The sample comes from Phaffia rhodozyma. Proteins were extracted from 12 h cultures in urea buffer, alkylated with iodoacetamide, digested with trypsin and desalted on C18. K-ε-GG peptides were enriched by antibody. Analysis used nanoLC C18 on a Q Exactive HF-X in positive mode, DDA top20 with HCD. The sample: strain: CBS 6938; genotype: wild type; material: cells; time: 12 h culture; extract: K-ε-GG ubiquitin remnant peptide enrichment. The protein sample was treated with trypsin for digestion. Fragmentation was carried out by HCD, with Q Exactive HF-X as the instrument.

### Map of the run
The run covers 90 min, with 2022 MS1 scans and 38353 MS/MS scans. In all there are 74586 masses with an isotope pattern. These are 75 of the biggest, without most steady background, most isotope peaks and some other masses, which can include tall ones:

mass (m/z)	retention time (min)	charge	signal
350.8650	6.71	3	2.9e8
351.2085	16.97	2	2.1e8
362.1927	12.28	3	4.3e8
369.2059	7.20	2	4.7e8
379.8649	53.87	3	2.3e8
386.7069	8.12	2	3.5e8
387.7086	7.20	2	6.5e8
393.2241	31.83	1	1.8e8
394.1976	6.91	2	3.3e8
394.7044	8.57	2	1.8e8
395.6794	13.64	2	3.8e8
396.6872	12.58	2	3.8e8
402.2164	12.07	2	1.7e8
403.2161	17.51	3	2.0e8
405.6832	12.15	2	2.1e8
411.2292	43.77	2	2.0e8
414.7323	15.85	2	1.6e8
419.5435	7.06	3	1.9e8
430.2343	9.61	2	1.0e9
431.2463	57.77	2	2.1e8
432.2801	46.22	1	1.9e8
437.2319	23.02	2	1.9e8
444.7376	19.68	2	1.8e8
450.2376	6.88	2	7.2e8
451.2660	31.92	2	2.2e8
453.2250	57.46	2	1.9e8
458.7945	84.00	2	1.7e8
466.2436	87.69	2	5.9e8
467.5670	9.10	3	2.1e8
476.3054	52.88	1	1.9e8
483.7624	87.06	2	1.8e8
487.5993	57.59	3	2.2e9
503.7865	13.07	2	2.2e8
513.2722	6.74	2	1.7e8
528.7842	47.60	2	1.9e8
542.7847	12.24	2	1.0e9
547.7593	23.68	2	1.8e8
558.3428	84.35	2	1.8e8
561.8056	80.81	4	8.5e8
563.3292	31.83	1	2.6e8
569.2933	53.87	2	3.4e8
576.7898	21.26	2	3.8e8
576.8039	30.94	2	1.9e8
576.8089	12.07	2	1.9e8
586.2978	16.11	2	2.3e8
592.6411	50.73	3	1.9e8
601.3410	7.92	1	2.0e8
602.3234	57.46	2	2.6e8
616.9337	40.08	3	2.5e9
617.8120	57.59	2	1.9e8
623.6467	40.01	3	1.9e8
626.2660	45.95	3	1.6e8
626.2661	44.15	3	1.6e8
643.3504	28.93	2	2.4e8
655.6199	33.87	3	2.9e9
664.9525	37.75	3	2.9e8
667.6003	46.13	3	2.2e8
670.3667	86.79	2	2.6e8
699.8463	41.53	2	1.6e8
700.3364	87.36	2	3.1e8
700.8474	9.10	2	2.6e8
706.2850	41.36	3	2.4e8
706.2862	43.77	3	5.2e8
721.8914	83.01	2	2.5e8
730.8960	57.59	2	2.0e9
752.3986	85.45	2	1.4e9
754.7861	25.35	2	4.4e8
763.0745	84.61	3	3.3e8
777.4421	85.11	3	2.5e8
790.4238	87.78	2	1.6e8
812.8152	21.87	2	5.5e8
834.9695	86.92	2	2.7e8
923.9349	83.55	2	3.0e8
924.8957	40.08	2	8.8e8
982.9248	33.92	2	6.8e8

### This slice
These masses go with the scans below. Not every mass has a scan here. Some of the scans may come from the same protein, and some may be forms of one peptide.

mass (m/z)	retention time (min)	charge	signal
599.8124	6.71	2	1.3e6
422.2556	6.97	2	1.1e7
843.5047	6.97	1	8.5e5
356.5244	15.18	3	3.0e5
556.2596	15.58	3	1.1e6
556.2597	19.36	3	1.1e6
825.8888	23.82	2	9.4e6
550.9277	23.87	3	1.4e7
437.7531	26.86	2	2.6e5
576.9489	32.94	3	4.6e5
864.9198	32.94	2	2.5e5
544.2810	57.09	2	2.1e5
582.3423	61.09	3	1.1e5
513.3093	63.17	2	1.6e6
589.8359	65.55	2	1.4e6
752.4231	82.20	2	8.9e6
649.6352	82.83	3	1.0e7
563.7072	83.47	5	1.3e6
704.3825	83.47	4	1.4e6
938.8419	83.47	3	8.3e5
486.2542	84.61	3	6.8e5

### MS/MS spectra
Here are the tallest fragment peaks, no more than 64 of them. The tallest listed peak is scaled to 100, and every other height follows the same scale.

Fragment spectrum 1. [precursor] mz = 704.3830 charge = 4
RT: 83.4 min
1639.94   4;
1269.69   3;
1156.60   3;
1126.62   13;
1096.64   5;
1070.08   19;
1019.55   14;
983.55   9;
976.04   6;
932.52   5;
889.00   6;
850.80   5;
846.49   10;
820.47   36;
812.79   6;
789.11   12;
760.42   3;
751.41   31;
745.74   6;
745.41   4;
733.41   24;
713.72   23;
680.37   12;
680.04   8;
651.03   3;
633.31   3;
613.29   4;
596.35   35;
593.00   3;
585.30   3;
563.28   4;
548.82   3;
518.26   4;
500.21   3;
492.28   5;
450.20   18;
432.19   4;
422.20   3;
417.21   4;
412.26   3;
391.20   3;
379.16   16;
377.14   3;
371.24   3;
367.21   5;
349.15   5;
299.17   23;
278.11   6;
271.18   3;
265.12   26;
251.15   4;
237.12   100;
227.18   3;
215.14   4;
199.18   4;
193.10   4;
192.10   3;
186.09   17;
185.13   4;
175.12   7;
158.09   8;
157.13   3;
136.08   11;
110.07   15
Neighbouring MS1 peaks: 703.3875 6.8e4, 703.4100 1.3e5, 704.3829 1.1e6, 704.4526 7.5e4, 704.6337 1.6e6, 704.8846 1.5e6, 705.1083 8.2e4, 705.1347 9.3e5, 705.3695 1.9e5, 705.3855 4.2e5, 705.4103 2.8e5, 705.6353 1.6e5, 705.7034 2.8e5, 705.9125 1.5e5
Putative peptide: TYNAILTSSSHPSFLVLHLHPQPVR (prob. 99%)
Source protein: Histidine kinase (A0A0F7SXZ2, Phaffia rhodozyma)
Fragment ions: H immonium (110.07); Y immonium (136.08); int AI-CO (157.13); y1-NH3 (158.09); y1 (175.12); int AI (185.13); int NA (186.09); int IL-CO (199.18); int LT (215.14); int IL (227.18); a2 (237.12); int LH (251.15); b2 (265.12); int YN (278.11); int NAI (299.17); int YNA (349.15); y6 2+ (367.21); y3 (371.24); b3 (379.16); int NAIL (412.26); a4 (422.20); b4-H2O (432.19); b4 (450.20); y8 2+ (492.28); y9 2+ (548.82); b5 (563.28); y15 3+ (593.00); y5 (596.35); y17 3+ (651.03); y18 3+ (680.04); y18 3+ isotope (680.37); y19 3+ (713.72); y6 (733.41); y20 3+ (751.41); y21 3+ (789.11); y22 3+ (812.79); y14 2+ (820.47); y7 (846.49); y23 3+ (850.80); y15 2+ (889.00); y16 2+ (932.52); y17 2+ (976.04); y8 (983.55); y18 2+ (1019.55); y19 2+ (1070.08); y9 (1096.64); y20 2+ (1126.62); y14 (1639.94)

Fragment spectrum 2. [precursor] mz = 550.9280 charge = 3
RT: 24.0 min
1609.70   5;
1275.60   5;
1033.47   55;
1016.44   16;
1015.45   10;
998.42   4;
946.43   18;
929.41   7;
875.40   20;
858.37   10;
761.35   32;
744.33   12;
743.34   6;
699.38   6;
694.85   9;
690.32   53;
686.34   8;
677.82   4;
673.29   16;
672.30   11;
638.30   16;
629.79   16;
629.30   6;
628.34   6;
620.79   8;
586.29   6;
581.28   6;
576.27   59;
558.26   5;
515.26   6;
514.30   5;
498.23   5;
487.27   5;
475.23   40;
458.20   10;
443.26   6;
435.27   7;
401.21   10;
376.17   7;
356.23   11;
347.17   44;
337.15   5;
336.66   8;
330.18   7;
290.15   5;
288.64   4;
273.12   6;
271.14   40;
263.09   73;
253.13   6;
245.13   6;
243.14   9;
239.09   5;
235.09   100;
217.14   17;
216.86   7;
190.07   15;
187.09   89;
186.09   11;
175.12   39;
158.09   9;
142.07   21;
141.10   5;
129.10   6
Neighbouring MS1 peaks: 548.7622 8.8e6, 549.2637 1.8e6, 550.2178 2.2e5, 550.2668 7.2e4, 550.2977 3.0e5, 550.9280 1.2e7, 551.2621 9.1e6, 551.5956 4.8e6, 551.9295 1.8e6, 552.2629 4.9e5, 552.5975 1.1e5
Putative peptide: MMIK[+114.0429]SANANTQGDR (prob. 99%)
Source protein: SNARE protein Syntaxin 1 and related proteins (A0A0F7SM34, Phaffia rhodozyma)
Fragment ions: y1-NH3 (158.09); y1 (175.12); int AN (186.09); int MI-CO (217.14); a2 (235.09); int MI (245.13); b2 (263.09); y2-NH3 (273.12); y5 2+ (288.64); y2 (290.15); int K[+114.0429]S (330.18); y6-H2O 2+ (336.66); y6-NH3 2+ (337.15); y3 (347.17); int IK[+114.0429] (356.23); b3 (376.17); int K[+114.0429]SA (401.21); int IK[+114.0429]S (443.26); y4-NH3 (458.20); y4 (475.23); int MIK[+114.0429] (487.27); int IK[+114.0429]SA (514.30); int K[+114.0429]SAN (515.26); y5-H2O (558.26); y5 (576.27); y11-H2O 2+ (629.30); y11-NH3 2+ (629.79); y11 2+ (638.30); y6-H2O (672.30); y6-NH3 (673.29); y12-NH3 2+ (686.34); y6 (690.32); y12 2+ (694.85); y7-H2O (743.34); y7-NH3 (744.33); y7 (761.35); y8-NH3 (858.37); y8 (875.40); y9-NH3 (929.41); y9 (946.43); y10-H2O (1015.45); y10-NH3 (1016.44); y10 (1033.47); y11 (1275.60)

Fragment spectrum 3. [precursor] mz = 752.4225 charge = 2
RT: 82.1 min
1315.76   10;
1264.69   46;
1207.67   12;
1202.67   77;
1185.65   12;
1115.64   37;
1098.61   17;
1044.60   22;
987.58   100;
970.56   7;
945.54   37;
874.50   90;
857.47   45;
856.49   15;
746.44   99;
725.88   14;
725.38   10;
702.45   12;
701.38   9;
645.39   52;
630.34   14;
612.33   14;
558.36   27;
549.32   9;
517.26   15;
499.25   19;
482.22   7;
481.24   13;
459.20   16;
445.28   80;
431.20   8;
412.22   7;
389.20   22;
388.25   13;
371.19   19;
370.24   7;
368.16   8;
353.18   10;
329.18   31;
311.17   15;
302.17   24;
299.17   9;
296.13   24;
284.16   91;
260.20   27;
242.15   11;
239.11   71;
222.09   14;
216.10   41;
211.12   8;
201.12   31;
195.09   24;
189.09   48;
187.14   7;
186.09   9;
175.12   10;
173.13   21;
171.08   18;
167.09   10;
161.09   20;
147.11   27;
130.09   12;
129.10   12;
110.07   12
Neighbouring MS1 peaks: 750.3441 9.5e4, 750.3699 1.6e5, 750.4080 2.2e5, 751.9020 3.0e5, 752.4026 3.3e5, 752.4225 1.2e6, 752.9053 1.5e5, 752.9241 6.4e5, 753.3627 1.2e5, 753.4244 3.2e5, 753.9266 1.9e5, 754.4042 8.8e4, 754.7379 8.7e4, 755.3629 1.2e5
Putative peptide: TSLSQLQTSIGQIK (prob. 99%)
Source protein: SNARE protein Syntaxin 1 and related proteins (A0A0F7SM34, Phaffia rhodozyma)
Fragment ions: y1-H2O (129.10); y1-NH3 (130.09); y1 (147.11); a2 (161.09); b2-H2O (171.08); int SL-CO (173.13); int GQ (186.09); b2 (189.09); int SL (201.12); int SQ (216.10); int QL (242.15); y2 (260.20); b3-H2O (284.16); int IGQ (299.17); b3 (302.17); int LSQ-H2O (311.17); int LSQ (329.18); y3-H2O (370.24); b4-H2O (371.19); y3 (388.25); b4 (389.20); y4 (445.28); b5-H2O (499.25); b5 (517.26); y10-H2O 2+ (549.32); y5 (558.36); b6-H2O (612.33); b6 (630.34); y6 (645.39); y7 (746.44); y8-H2O (856.49); y8-NH3 (857.47); y8 (874.50); y9-NH3 (970.56); y9 (987.58); y10-NH3 (1098.61); y10 (1115.64); y11-NH3 (1185.65); y11 (1202.67); y12 (1315.76)

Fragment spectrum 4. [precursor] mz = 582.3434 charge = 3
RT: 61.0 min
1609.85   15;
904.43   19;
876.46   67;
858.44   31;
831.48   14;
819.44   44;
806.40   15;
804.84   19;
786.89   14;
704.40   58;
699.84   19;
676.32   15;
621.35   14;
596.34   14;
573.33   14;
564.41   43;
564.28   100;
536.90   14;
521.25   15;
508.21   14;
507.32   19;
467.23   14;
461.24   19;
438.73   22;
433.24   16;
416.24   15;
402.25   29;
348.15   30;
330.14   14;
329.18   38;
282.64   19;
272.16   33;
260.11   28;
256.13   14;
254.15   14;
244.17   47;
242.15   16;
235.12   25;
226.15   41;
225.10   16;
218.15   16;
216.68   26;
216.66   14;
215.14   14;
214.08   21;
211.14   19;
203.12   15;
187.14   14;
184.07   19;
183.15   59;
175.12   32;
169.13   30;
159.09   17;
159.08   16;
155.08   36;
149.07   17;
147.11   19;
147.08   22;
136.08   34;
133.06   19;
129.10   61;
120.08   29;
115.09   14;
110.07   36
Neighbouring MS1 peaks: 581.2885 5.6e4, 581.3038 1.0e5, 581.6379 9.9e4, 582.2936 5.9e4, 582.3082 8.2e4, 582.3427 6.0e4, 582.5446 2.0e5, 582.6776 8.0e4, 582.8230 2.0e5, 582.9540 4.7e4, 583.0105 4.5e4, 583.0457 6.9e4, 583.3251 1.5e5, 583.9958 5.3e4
Putative peptide: LQNHKPIPIPSYIPK (prob. 85%)
Source protein: Nucleolar protein involved in 40S ribosome biogenesis (A0A0F7SI16, Phaffia rhodozyma)
Fragment ions: H immonium (110.07); y1-H2O (129.10); Y immonium (136.08); y1 (147.11); y2-H2O (226.15); b2 (242.15); y2 (244.17); b7 2+ (416.24); b5 (621.35); y6 (704.40); b7 (831.48)

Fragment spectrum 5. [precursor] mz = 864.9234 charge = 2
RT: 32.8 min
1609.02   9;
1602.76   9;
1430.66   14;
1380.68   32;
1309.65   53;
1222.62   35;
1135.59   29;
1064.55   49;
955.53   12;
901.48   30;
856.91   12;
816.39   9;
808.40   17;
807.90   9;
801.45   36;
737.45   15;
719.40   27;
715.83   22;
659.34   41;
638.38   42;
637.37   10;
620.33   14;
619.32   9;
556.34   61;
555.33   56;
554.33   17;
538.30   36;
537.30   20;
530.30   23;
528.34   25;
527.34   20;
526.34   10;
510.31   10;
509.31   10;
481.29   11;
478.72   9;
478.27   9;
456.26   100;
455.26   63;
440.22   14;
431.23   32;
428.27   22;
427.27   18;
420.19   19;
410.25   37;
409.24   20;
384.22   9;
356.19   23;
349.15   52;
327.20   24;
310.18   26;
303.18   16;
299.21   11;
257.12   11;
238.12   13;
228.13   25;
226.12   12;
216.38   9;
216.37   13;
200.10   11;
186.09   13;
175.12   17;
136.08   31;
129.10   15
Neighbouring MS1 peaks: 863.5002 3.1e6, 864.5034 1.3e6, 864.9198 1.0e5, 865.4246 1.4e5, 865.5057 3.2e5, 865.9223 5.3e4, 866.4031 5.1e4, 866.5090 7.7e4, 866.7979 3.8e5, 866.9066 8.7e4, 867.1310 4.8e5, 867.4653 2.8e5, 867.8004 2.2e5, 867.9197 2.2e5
Putative peptide: YGQASSAYK[+114.0429]EVQQR (prob. 99%)
Source protein: SNARE protein Syntaxin 1 and related proteins (A0A0F7SM34, Phaffia rhodozyma)
Fragment ions: Y immonium (136.08); y1 (175.12); int GQA (257.12); y2 (303.18); b3 (349.15); int VQQ (356.19); b4 (420.19); y3 (431.23); y4 (530.30); y5 (659.34); y6 (901.48); y7 (1064.55); y8 (1135.59); y9 (1222.62); y10 (1309.65); y11 (1380.68)

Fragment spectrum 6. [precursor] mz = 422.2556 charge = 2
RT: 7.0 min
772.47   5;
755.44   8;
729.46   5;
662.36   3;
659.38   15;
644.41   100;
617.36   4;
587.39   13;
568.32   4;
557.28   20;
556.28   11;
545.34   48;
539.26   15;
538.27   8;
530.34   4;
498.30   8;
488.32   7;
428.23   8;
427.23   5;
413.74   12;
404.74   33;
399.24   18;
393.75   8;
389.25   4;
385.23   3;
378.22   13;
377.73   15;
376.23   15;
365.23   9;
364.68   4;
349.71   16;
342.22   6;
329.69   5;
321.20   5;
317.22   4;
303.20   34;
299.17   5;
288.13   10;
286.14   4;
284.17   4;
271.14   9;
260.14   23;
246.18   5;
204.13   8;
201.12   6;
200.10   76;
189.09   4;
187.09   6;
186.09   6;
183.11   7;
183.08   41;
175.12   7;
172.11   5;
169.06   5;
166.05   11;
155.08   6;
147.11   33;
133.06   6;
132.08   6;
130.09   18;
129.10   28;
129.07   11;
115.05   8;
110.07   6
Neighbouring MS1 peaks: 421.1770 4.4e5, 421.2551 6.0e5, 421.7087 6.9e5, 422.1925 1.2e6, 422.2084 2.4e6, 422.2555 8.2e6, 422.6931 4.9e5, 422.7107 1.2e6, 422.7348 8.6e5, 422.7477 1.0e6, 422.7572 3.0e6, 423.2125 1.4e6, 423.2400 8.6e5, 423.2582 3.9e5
Putative peptide: AQVK[+114.0429]GVK (prob. 99%)
Source protein: SNARE protein Syntaxin 1 and related proteins (A0A0F7SM34, Phaffia rhodozyma)
Fragment ions: y1-H2O (129.10); y1-NH3 (130.09); y1 (147.11); a2 (172.11); b2-NH3 (183.08); b2 (200.10); y2 (246.18); b3 (299.17); y3 (303.20); int VK[+114.0429] (342.22); y6-NH3 2+ (378.22); int VK[+114.0429]G (399.24); precursor-NH3 2+ (413.74); int VK[+114.0429]GV (498.30); y4 (545.34); y5 (644.41); y6-NH3 (755.44); y6 (772.47)

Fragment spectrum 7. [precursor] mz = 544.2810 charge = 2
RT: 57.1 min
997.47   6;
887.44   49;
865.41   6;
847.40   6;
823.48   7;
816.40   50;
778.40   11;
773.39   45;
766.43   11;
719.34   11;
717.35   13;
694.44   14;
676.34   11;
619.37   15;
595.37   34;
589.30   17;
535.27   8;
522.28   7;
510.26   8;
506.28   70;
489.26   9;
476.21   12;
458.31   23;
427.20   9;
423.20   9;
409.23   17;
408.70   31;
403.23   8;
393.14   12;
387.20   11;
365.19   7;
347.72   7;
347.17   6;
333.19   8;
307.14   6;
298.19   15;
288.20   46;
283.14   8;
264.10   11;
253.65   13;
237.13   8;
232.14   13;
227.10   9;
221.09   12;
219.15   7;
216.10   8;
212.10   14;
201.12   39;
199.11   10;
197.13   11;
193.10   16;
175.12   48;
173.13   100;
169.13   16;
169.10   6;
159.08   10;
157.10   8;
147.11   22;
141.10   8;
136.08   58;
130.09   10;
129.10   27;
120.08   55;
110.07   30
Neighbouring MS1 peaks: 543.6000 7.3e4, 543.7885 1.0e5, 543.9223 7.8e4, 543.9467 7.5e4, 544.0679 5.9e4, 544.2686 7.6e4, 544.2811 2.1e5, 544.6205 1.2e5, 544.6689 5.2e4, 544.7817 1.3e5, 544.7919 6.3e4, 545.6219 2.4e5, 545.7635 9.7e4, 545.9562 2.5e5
Putative peptide: TVNPSWDIR (prob. 99%)
Source protein: Glycosyltransferase, DXD sugar-binding motif (A0A0F7SG65, Phaffia rhodozyma)
Fragment ions: a2 (173.13); y1 (175.12); b2 (201.12); y2 (288.20); y6 2+ (387.20); y3 (403.23); precursor-H2O 2+ (535.27); y5 (676.34); y6 (773.39); y7 (887.44)

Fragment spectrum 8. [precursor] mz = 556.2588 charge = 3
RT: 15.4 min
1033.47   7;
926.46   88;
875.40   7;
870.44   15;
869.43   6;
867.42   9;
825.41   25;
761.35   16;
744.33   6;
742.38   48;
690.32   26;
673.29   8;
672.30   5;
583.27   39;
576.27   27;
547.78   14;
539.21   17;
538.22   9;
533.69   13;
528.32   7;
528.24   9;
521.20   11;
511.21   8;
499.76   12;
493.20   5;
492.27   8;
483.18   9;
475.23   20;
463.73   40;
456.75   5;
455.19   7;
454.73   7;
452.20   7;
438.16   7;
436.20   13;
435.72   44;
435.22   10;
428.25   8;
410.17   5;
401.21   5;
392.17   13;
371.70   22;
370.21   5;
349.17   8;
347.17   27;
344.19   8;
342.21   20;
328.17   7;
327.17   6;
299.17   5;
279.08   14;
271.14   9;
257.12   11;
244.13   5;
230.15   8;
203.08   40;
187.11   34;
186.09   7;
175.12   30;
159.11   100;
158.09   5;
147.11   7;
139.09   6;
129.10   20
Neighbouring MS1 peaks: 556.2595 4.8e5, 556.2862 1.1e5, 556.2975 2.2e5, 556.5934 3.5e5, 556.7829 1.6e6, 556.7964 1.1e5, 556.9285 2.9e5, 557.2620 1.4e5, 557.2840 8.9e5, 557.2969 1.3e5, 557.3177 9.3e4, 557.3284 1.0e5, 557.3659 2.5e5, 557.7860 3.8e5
Putative peptide: M[+15.9949]MIK[+114.0429]SANANTQGDR (prob. 50%) / MM[+15.9949]IK[+114.0429]SANANTQGDR (prob. 50%)
Localization is not certain.
Source protein: SNARE protein Syntaxin 1 and related proteins (A0A0F7SM34, Phaffia rhodozyma)
Fragment ions for the leading candidate: y1-NH3 (158.09); y1 (175.12); int ANA (257.12); b2 (279.08); b3-CH4SO (328.17); y3 (347.17); b3 (392.17); int K[+114.0429]SA (401.21); y4 (475.23); y5 (576.27); y6-H2O (672.30); y6-NH3 (673.29); y6 (690.32); y7-NH3 (744.33); y7 (761.35); y8 (875.40); y10 (1033.47)

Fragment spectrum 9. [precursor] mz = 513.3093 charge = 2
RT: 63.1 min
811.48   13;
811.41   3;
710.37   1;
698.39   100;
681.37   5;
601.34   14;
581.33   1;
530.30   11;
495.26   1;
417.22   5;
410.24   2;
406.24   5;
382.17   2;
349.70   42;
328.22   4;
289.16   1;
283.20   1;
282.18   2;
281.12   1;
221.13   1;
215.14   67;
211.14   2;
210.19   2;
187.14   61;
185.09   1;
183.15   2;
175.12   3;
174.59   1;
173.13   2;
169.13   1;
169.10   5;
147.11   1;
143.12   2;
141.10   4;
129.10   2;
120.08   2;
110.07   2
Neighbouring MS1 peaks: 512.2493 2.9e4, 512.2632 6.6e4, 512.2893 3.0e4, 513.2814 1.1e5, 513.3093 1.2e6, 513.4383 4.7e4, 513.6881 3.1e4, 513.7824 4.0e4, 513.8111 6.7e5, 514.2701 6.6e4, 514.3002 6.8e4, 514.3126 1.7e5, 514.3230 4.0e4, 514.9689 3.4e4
Putative peptide: TLLPALQNR (prob. 99%)
Source protein: Nucleolar protein involved in 40S ribosome biogenesis (A0A0F7SI16, Phaffia rhodozyma)
Fragment ions: int PA-CO (141.10); int PA (169.10); y1 (175.12); int LP-CO (183.15); a2 (187.14); int LP (211.14); b2 (215.14); int LPA (282.18); y2 (289.16); b3 (328.22); y6 2+ (349.70); y7 2+ (406.24); int PALQ (410.24); y3 (417.22); y4 (530.30); y5 (601.34); y6-NH3 (681.37); y6 (698.39); y7 (811.48)

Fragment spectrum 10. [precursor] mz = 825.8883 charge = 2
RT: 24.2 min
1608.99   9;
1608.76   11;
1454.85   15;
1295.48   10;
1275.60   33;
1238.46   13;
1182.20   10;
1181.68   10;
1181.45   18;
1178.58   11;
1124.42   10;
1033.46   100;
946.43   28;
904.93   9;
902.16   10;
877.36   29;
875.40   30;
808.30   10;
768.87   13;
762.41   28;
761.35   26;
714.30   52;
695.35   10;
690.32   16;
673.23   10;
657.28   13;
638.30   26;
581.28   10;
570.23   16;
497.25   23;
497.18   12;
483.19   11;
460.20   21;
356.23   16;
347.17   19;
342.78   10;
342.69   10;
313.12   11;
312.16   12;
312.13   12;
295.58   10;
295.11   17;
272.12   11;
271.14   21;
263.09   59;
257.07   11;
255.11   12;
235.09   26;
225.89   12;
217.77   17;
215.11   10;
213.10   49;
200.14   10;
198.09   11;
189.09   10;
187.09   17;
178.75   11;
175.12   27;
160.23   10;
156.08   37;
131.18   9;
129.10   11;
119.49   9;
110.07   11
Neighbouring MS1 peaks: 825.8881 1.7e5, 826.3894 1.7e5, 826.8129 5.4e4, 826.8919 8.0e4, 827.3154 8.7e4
The same neutral mass as scan 2, at another charge and at about the same time. The peaks in common include scan 2's y3, y6, y7, y8, y9, y10, y11 and y11 2+.
Putative peptide: MMIK[+114.0429]SANANTQGDR (prob. 99%)
Source protein: SNARE protein Syntaxin 1 and related proteins (A0A0F7SM34, Phaffia rhodozyma)
Fragment ions: y1 (175.12); a2 (235.09); b2 (263.09); y3 (347.17); y11 2+ (638.30); y6 (690.32); y7 (761.35); y8 (875.40); y9 (946.43); y10 (1033.46); y11 (1275.60)

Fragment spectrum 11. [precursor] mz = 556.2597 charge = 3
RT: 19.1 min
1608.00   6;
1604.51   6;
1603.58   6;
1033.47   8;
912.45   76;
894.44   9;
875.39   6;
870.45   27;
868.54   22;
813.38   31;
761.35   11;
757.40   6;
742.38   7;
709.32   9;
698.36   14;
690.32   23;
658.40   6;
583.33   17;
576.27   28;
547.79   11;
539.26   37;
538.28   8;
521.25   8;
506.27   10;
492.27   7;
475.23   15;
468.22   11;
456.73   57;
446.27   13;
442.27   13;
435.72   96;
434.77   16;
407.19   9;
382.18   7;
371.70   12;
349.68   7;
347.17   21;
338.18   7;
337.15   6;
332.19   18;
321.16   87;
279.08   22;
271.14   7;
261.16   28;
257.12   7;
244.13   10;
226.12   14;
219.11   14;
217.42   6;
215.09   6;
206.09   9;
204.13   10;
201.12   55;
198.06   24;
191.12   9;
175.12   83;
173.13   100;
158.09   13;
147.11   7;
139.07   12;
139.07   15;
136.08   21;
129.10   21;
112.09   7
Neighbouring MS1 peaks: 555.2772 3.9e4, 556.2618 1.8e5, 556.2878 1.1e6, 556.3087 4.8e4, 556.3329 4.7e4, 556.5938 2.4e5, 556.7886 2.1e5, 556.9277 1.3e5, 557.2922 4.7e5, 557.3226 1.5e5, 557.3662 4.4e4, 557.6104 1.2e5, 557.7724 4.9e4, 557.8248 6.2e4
Relative to scan 2, this peptide measures about 16.00 Da heavier. Shared peaks include scan 2's y1, y3, y4, y5, y6, y7, y8 and y10. Moved by the same mass: that scan's b2 to 279.08.
Putative peptide: MM[+15.9949]IK[+114.0429]SANANTQGDR (prob. 55%) / M[+15.9949]MIK[+114.0429]SANANTQGDR (prob. 45%)
Localization is not certain.
Source protein: SNARE protein Syntaxin 1 and related proteins (A0A0F7SM34, Phaffia rhodozyma)
Fragment ions for the leading candidate: R-NH3 immonium (112.09); y1-NH3 (158.09); y1 (175.12); b2-CH4SO (215.09); b2 (279.08); y3 (347.17); y4 (475.23); y5 (576.27); y6 (690.32); y7 (761.35); y8 (875.39); y10 (1033.47)

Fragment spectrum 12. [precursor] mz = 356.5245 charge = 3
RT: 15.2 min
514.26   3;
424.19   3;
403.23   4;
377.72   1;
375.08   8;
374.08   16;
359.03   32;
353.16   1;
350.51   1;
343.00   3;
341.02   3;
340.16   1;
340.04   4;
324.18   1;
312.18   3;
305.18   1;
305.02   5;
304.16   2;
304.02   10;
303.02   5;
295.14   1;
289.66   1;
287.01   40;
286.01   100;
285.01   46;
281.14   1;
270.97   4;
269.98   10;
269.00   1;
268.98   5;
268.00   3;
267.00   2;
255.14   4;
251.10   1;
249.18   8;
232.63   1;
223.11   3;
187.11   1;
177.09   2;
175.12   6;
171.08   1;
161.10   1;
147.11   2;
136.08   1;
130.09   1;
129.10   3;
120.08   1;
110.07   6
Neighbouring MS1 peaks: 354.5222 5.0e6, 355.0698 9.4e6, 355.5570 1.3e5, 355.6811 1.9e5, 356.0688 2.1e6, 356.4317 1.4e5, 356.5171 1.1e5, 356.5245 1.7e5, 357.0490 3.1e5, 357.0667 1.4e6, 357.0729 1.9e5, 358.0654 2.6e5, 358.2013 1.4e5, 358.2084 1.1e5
Putative peptide: SAHGAIQVER (prob. 90%)
Source protein: Nucleolar protein involved in 40S ribosome biogenesis (A0A0F7SI16, Phaffia rhodozyma)
Fragment ions: H immonium (110.07); y1 (175.12); y2 (304.16); b4 (353.16); y3 (403.23); b5 (424.19); y4-NH3 (514.26)

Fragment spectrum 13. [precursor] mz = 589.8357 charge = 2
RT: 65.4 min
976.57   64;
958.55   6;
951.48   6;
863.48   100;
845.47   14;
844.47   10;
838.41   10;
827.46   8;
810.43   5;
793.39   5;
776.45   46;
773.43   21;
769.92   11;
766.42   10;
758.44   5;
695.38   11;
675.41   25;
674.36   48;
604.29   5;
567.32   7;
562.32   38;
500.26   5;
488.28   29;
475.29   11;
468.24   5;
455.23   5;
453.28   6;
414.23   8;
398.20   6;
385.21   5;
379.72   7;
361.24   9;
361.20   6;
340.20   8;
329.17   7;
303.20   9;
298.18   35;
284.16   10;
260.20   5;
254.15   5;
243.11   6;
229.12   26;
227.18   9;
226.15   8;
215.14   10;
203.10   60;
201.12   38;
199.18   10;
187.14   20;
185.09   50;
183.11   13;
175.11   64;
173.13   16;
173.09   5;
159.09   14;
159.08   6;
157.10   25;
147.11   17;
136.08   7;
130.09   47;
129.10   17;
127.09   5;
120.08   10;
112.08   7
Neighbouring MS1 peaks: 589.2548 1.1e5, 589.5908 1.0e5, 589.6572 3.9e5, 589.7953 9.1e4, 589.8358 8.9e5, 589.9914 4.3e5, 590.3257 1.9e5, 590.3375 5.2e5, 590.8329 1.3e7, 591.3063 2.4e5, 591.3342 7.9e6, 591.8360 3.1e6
Putative peptide: TTLSTLSNTLK (prob. 99%)
Source protein: Nucleolar protein involved in 40S ribosome biogenesis (A0A0F7SI16, Phaffia rhodozyma)
Fragment ions: y1-H2O (129.10); y1-NH3 (130.09); y1 (147.11); int LS-CO (173.13); a2 (175.11); int LS-H2O (183.11); b2-H2O (185.09); int TL-CO (187.14); int LS (201.12); b2 (203.10); int TL (215.14); y2 (260.20); b3-H2O (298.18); y3 (361.24); y7-H2O 2+ (379.72); b4-H2O (385.21); y4 (475.29); y5 (562.32); y7-H2O (758.44); y7 (776.45); y8-H2O (845.47); y8 (863.48); y9-H2O (958.55); y9 (976.57)

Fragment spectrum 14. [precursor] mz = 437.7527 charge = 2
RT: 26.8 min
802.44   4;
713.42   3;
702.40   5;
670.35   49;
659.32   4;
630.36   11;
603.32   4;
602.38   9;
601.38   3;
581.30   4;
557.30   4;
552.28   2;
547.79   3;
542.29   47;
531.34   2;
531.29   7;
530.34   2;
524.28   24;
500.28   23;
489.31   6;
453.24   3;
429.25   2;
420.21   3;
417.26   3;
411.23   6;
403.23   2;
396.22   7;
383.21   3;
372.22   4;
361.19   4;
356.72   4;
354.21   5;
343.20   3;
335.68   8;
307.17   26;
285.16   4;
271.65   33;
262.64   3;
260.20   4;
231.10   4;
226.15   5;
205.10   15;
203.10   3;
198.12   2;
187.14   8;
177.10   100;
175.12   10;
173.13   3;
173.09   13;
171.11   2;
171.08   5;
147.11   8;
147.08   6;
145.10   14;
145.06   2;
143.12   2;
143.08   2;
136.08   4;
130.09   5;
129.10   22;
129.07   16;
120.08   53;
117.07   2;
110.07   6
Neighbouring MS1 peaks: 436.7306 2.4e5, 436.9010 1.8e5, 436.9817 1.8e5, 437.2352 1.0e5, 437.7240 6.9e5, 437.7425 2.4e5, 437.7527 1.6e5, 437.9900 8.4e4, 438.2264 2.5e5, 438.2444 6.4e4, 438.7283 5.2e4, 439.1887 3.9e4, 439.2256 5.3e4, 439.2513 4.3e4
Putative peptide: GSQLTQLK (prob. 90%)
Source protein: Nucleolar protein involved in 40S ribosome biogenesis (A0A0F7SI16, Phaffia rhodozyma)
Fragment ions: a2 (117.07); y1-H2O (129.10); y1-NH3 (130.09); b2 (145.06); y1 (147.11); y2 (260.20); y6-H2O 2+ (356.72); y4 (489.31); y5 (602.38); y6-NH3 (713.42)

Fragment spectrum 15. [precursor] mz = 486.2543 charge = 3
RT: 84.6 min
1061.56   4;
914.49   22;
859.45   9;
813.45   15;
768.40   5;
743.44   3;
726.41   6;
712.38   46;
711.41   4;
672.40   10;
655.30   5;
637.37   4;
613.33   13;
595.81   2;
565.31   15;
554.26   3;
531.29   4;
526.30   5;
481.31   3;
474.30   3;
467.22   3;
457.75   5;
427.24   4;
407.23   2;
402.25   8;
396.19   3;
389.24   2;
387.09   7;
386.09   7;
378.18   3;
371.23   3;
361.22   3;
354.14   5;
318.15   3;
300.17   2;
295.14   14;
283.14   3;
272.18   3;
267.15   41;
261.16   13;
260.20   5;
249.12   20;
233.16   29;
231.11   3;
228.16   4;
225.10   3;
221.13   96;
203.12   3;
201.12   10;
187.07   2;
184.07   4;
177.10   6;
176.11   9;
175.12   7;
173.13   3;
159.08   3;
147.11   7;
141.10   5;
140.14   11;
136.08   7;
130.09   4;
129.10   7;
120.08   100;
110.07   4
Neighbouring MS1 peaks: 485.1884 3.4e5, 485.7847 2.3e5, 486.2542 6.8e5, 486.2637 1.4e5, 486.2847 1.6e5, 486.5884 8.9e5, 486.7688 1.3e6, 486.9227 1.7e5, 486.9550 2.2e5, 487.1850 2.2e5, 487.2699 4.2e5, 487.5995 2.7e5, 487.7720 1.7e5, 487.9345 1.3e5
Putative peptide: TFFFTSISHELK (prob. 99%)
Source protein: Histidine kinase (A0A0F7SXZ2, Phaffia rhodozyma)
Fragment ions: H immonium (110.07); F immonium (120.08); y1-H2O (129.10); y1-NH3 (130.09); y1 (147.11); int SI-CO (173.13); int SI (201.12); a2 (221.13); int SH (225.10); b2-H2O (231.11); b2 (249.12); y2 (260.20); int FF-CO (267.15); int FF (295.14); int SHE (354.14); y3-H2O (371.23); b3-H2O (378.18); y3 (389.24); b3 (396.19); y7 2+ (407.23); y8 2+ (457.75); int ISHE (467.22); y4 (526.30); y9 2+ (531.29); y10-H2O 2+ (595.81); y5 (613.33); y6 (726.41); y7 (813.45); y8 (914.49); y9 (1061.56)
Likely interfering peptide: LFFYLNR/2 at m/z 486.77, with y1 (175.12); b2 (261.16); y3 (402.25); y4 (565.31); y5 (712.38); y6 (859.45)

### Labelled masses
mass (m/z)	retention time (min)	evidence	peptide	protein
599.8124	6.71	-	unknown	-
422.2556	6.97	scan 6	AQVK[+114.0429]GVK	SNARE protein Syntaxin 1 and related proteins (A0A0F7SM34)
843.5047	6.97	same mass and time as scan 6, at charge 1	AQVK[+114.0429]GVK	SNARE protein Syntaxin 1 and related proteins (A0A0F7SM34)
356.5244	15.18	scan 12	SAHGAIQVER	Nucleolar protein involved in 40S ribosome biogenesis (A0A0F7SI16)
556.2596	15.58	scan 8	M[+15.9949]MIK[+114.0429]SANANTQGDR (site uncertain)	SNARE protein Syntaxin 1 and related proteins (A0A0F7SM34)
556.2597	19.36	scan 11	MM[+15.9949]IK[+114.0429]SANANTQGDR (site uncertain)	SNARE protein Syntaxin 1 and related proteins (A0A0F7SM34)
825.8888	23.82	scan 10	MMIK[+114.0429]SANANTQGDR	SNARE protein Syntaxin 1 and related proteins (A0A0F7SM34)
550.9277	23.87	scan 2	MMIK[+114.0429]SANANTQGDR	SNARE protein Syntaxin 1 and related proteins (A0A0F7SM34)
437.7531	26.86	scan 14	GSQLTQLK	Nucleolar protein involved in 40S ribosome biogenesis (A0A0F7SI16)
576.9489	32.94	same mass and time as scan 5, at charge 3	YGQASSAYK[+114.0429]EVQQR	SNARE protein Syntaxin 1 and related proteins (A0A0F7SM34)
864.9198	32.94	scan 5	YGQASSAYK[+114.0429]EVQQR	SNARE protein Syntaxin 1 and related proteins (A0A0F7SM34)
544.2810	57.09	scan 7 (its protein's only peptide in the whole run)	TVNPSWDIR	Glycosyltransferase, DXD sugar-binding motif (A0A0F7SG65) (rests on one peptide)
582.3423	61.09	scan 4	LQNHKPIPIPSYIPK	Nucleolar protein involved in 40S ribosome biogenesis (A0A0F7SI16)
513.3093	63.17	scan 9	TLLPALQNR	Nucleolar protein involved in 40S ribosome biogenesis (A0A0F7SI16)
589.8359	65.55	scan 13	TTLSTLSNTLK	Nucleolar protein involved in 40S ribosome biogenesis (A0A0F7SI16)
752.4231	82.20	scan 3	TSLSQLQTSIGQIK	SNARE protein Syntaxin 1 and related proteins (A0A0F7SM34)
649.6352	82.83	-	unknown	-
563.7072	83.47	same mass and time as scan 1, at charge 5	TYNAILTSSSHPSFLVLHLHPQPVR	Histidine kinase (A0A0F7SXZ2)
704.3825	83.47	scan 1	TYNAILTSSSHPSFLVLHLHPQPVR	Histidine kinase (A0A0F7SXZ2)
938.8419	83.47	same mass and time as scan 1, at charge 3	TYNAILTSSSHPSFLVLHLHPQPVR	Histidine kinase (A0A0F7SXZ2)
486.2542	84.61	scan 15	TFFFTSISHELK	Histidine kinase (A0A0F7SXZ2)

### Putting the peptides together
- Scans 1 and 15: 2 peptides of Histidine kinase (A0A0F7SXZ2, Phaffia rhodozyma). These scans cover residues 179-203 and 742-753 of its 1747 residues.
- Scans 2, 3, 5, 6, 8, 10 and 11: 4 peptides of SNARE protein Syntaxin 1 and related proteins (A0A0F7SM34, Phaffia rhodozyma). These scans cover residues 66-79, 112-125, 129-135 and 198-211 of its 307 residues.
- Scans 4, 9, 12, 13 and 14: 5 peptides of Nucleolar protein involved in 40S ribosome biogenesis (A0A0F7SI16, Phaffia rhodozyma). These scans cover residues 4-11, 95-103, 878-888, 899-913 and 980-989 of its 1008 residues.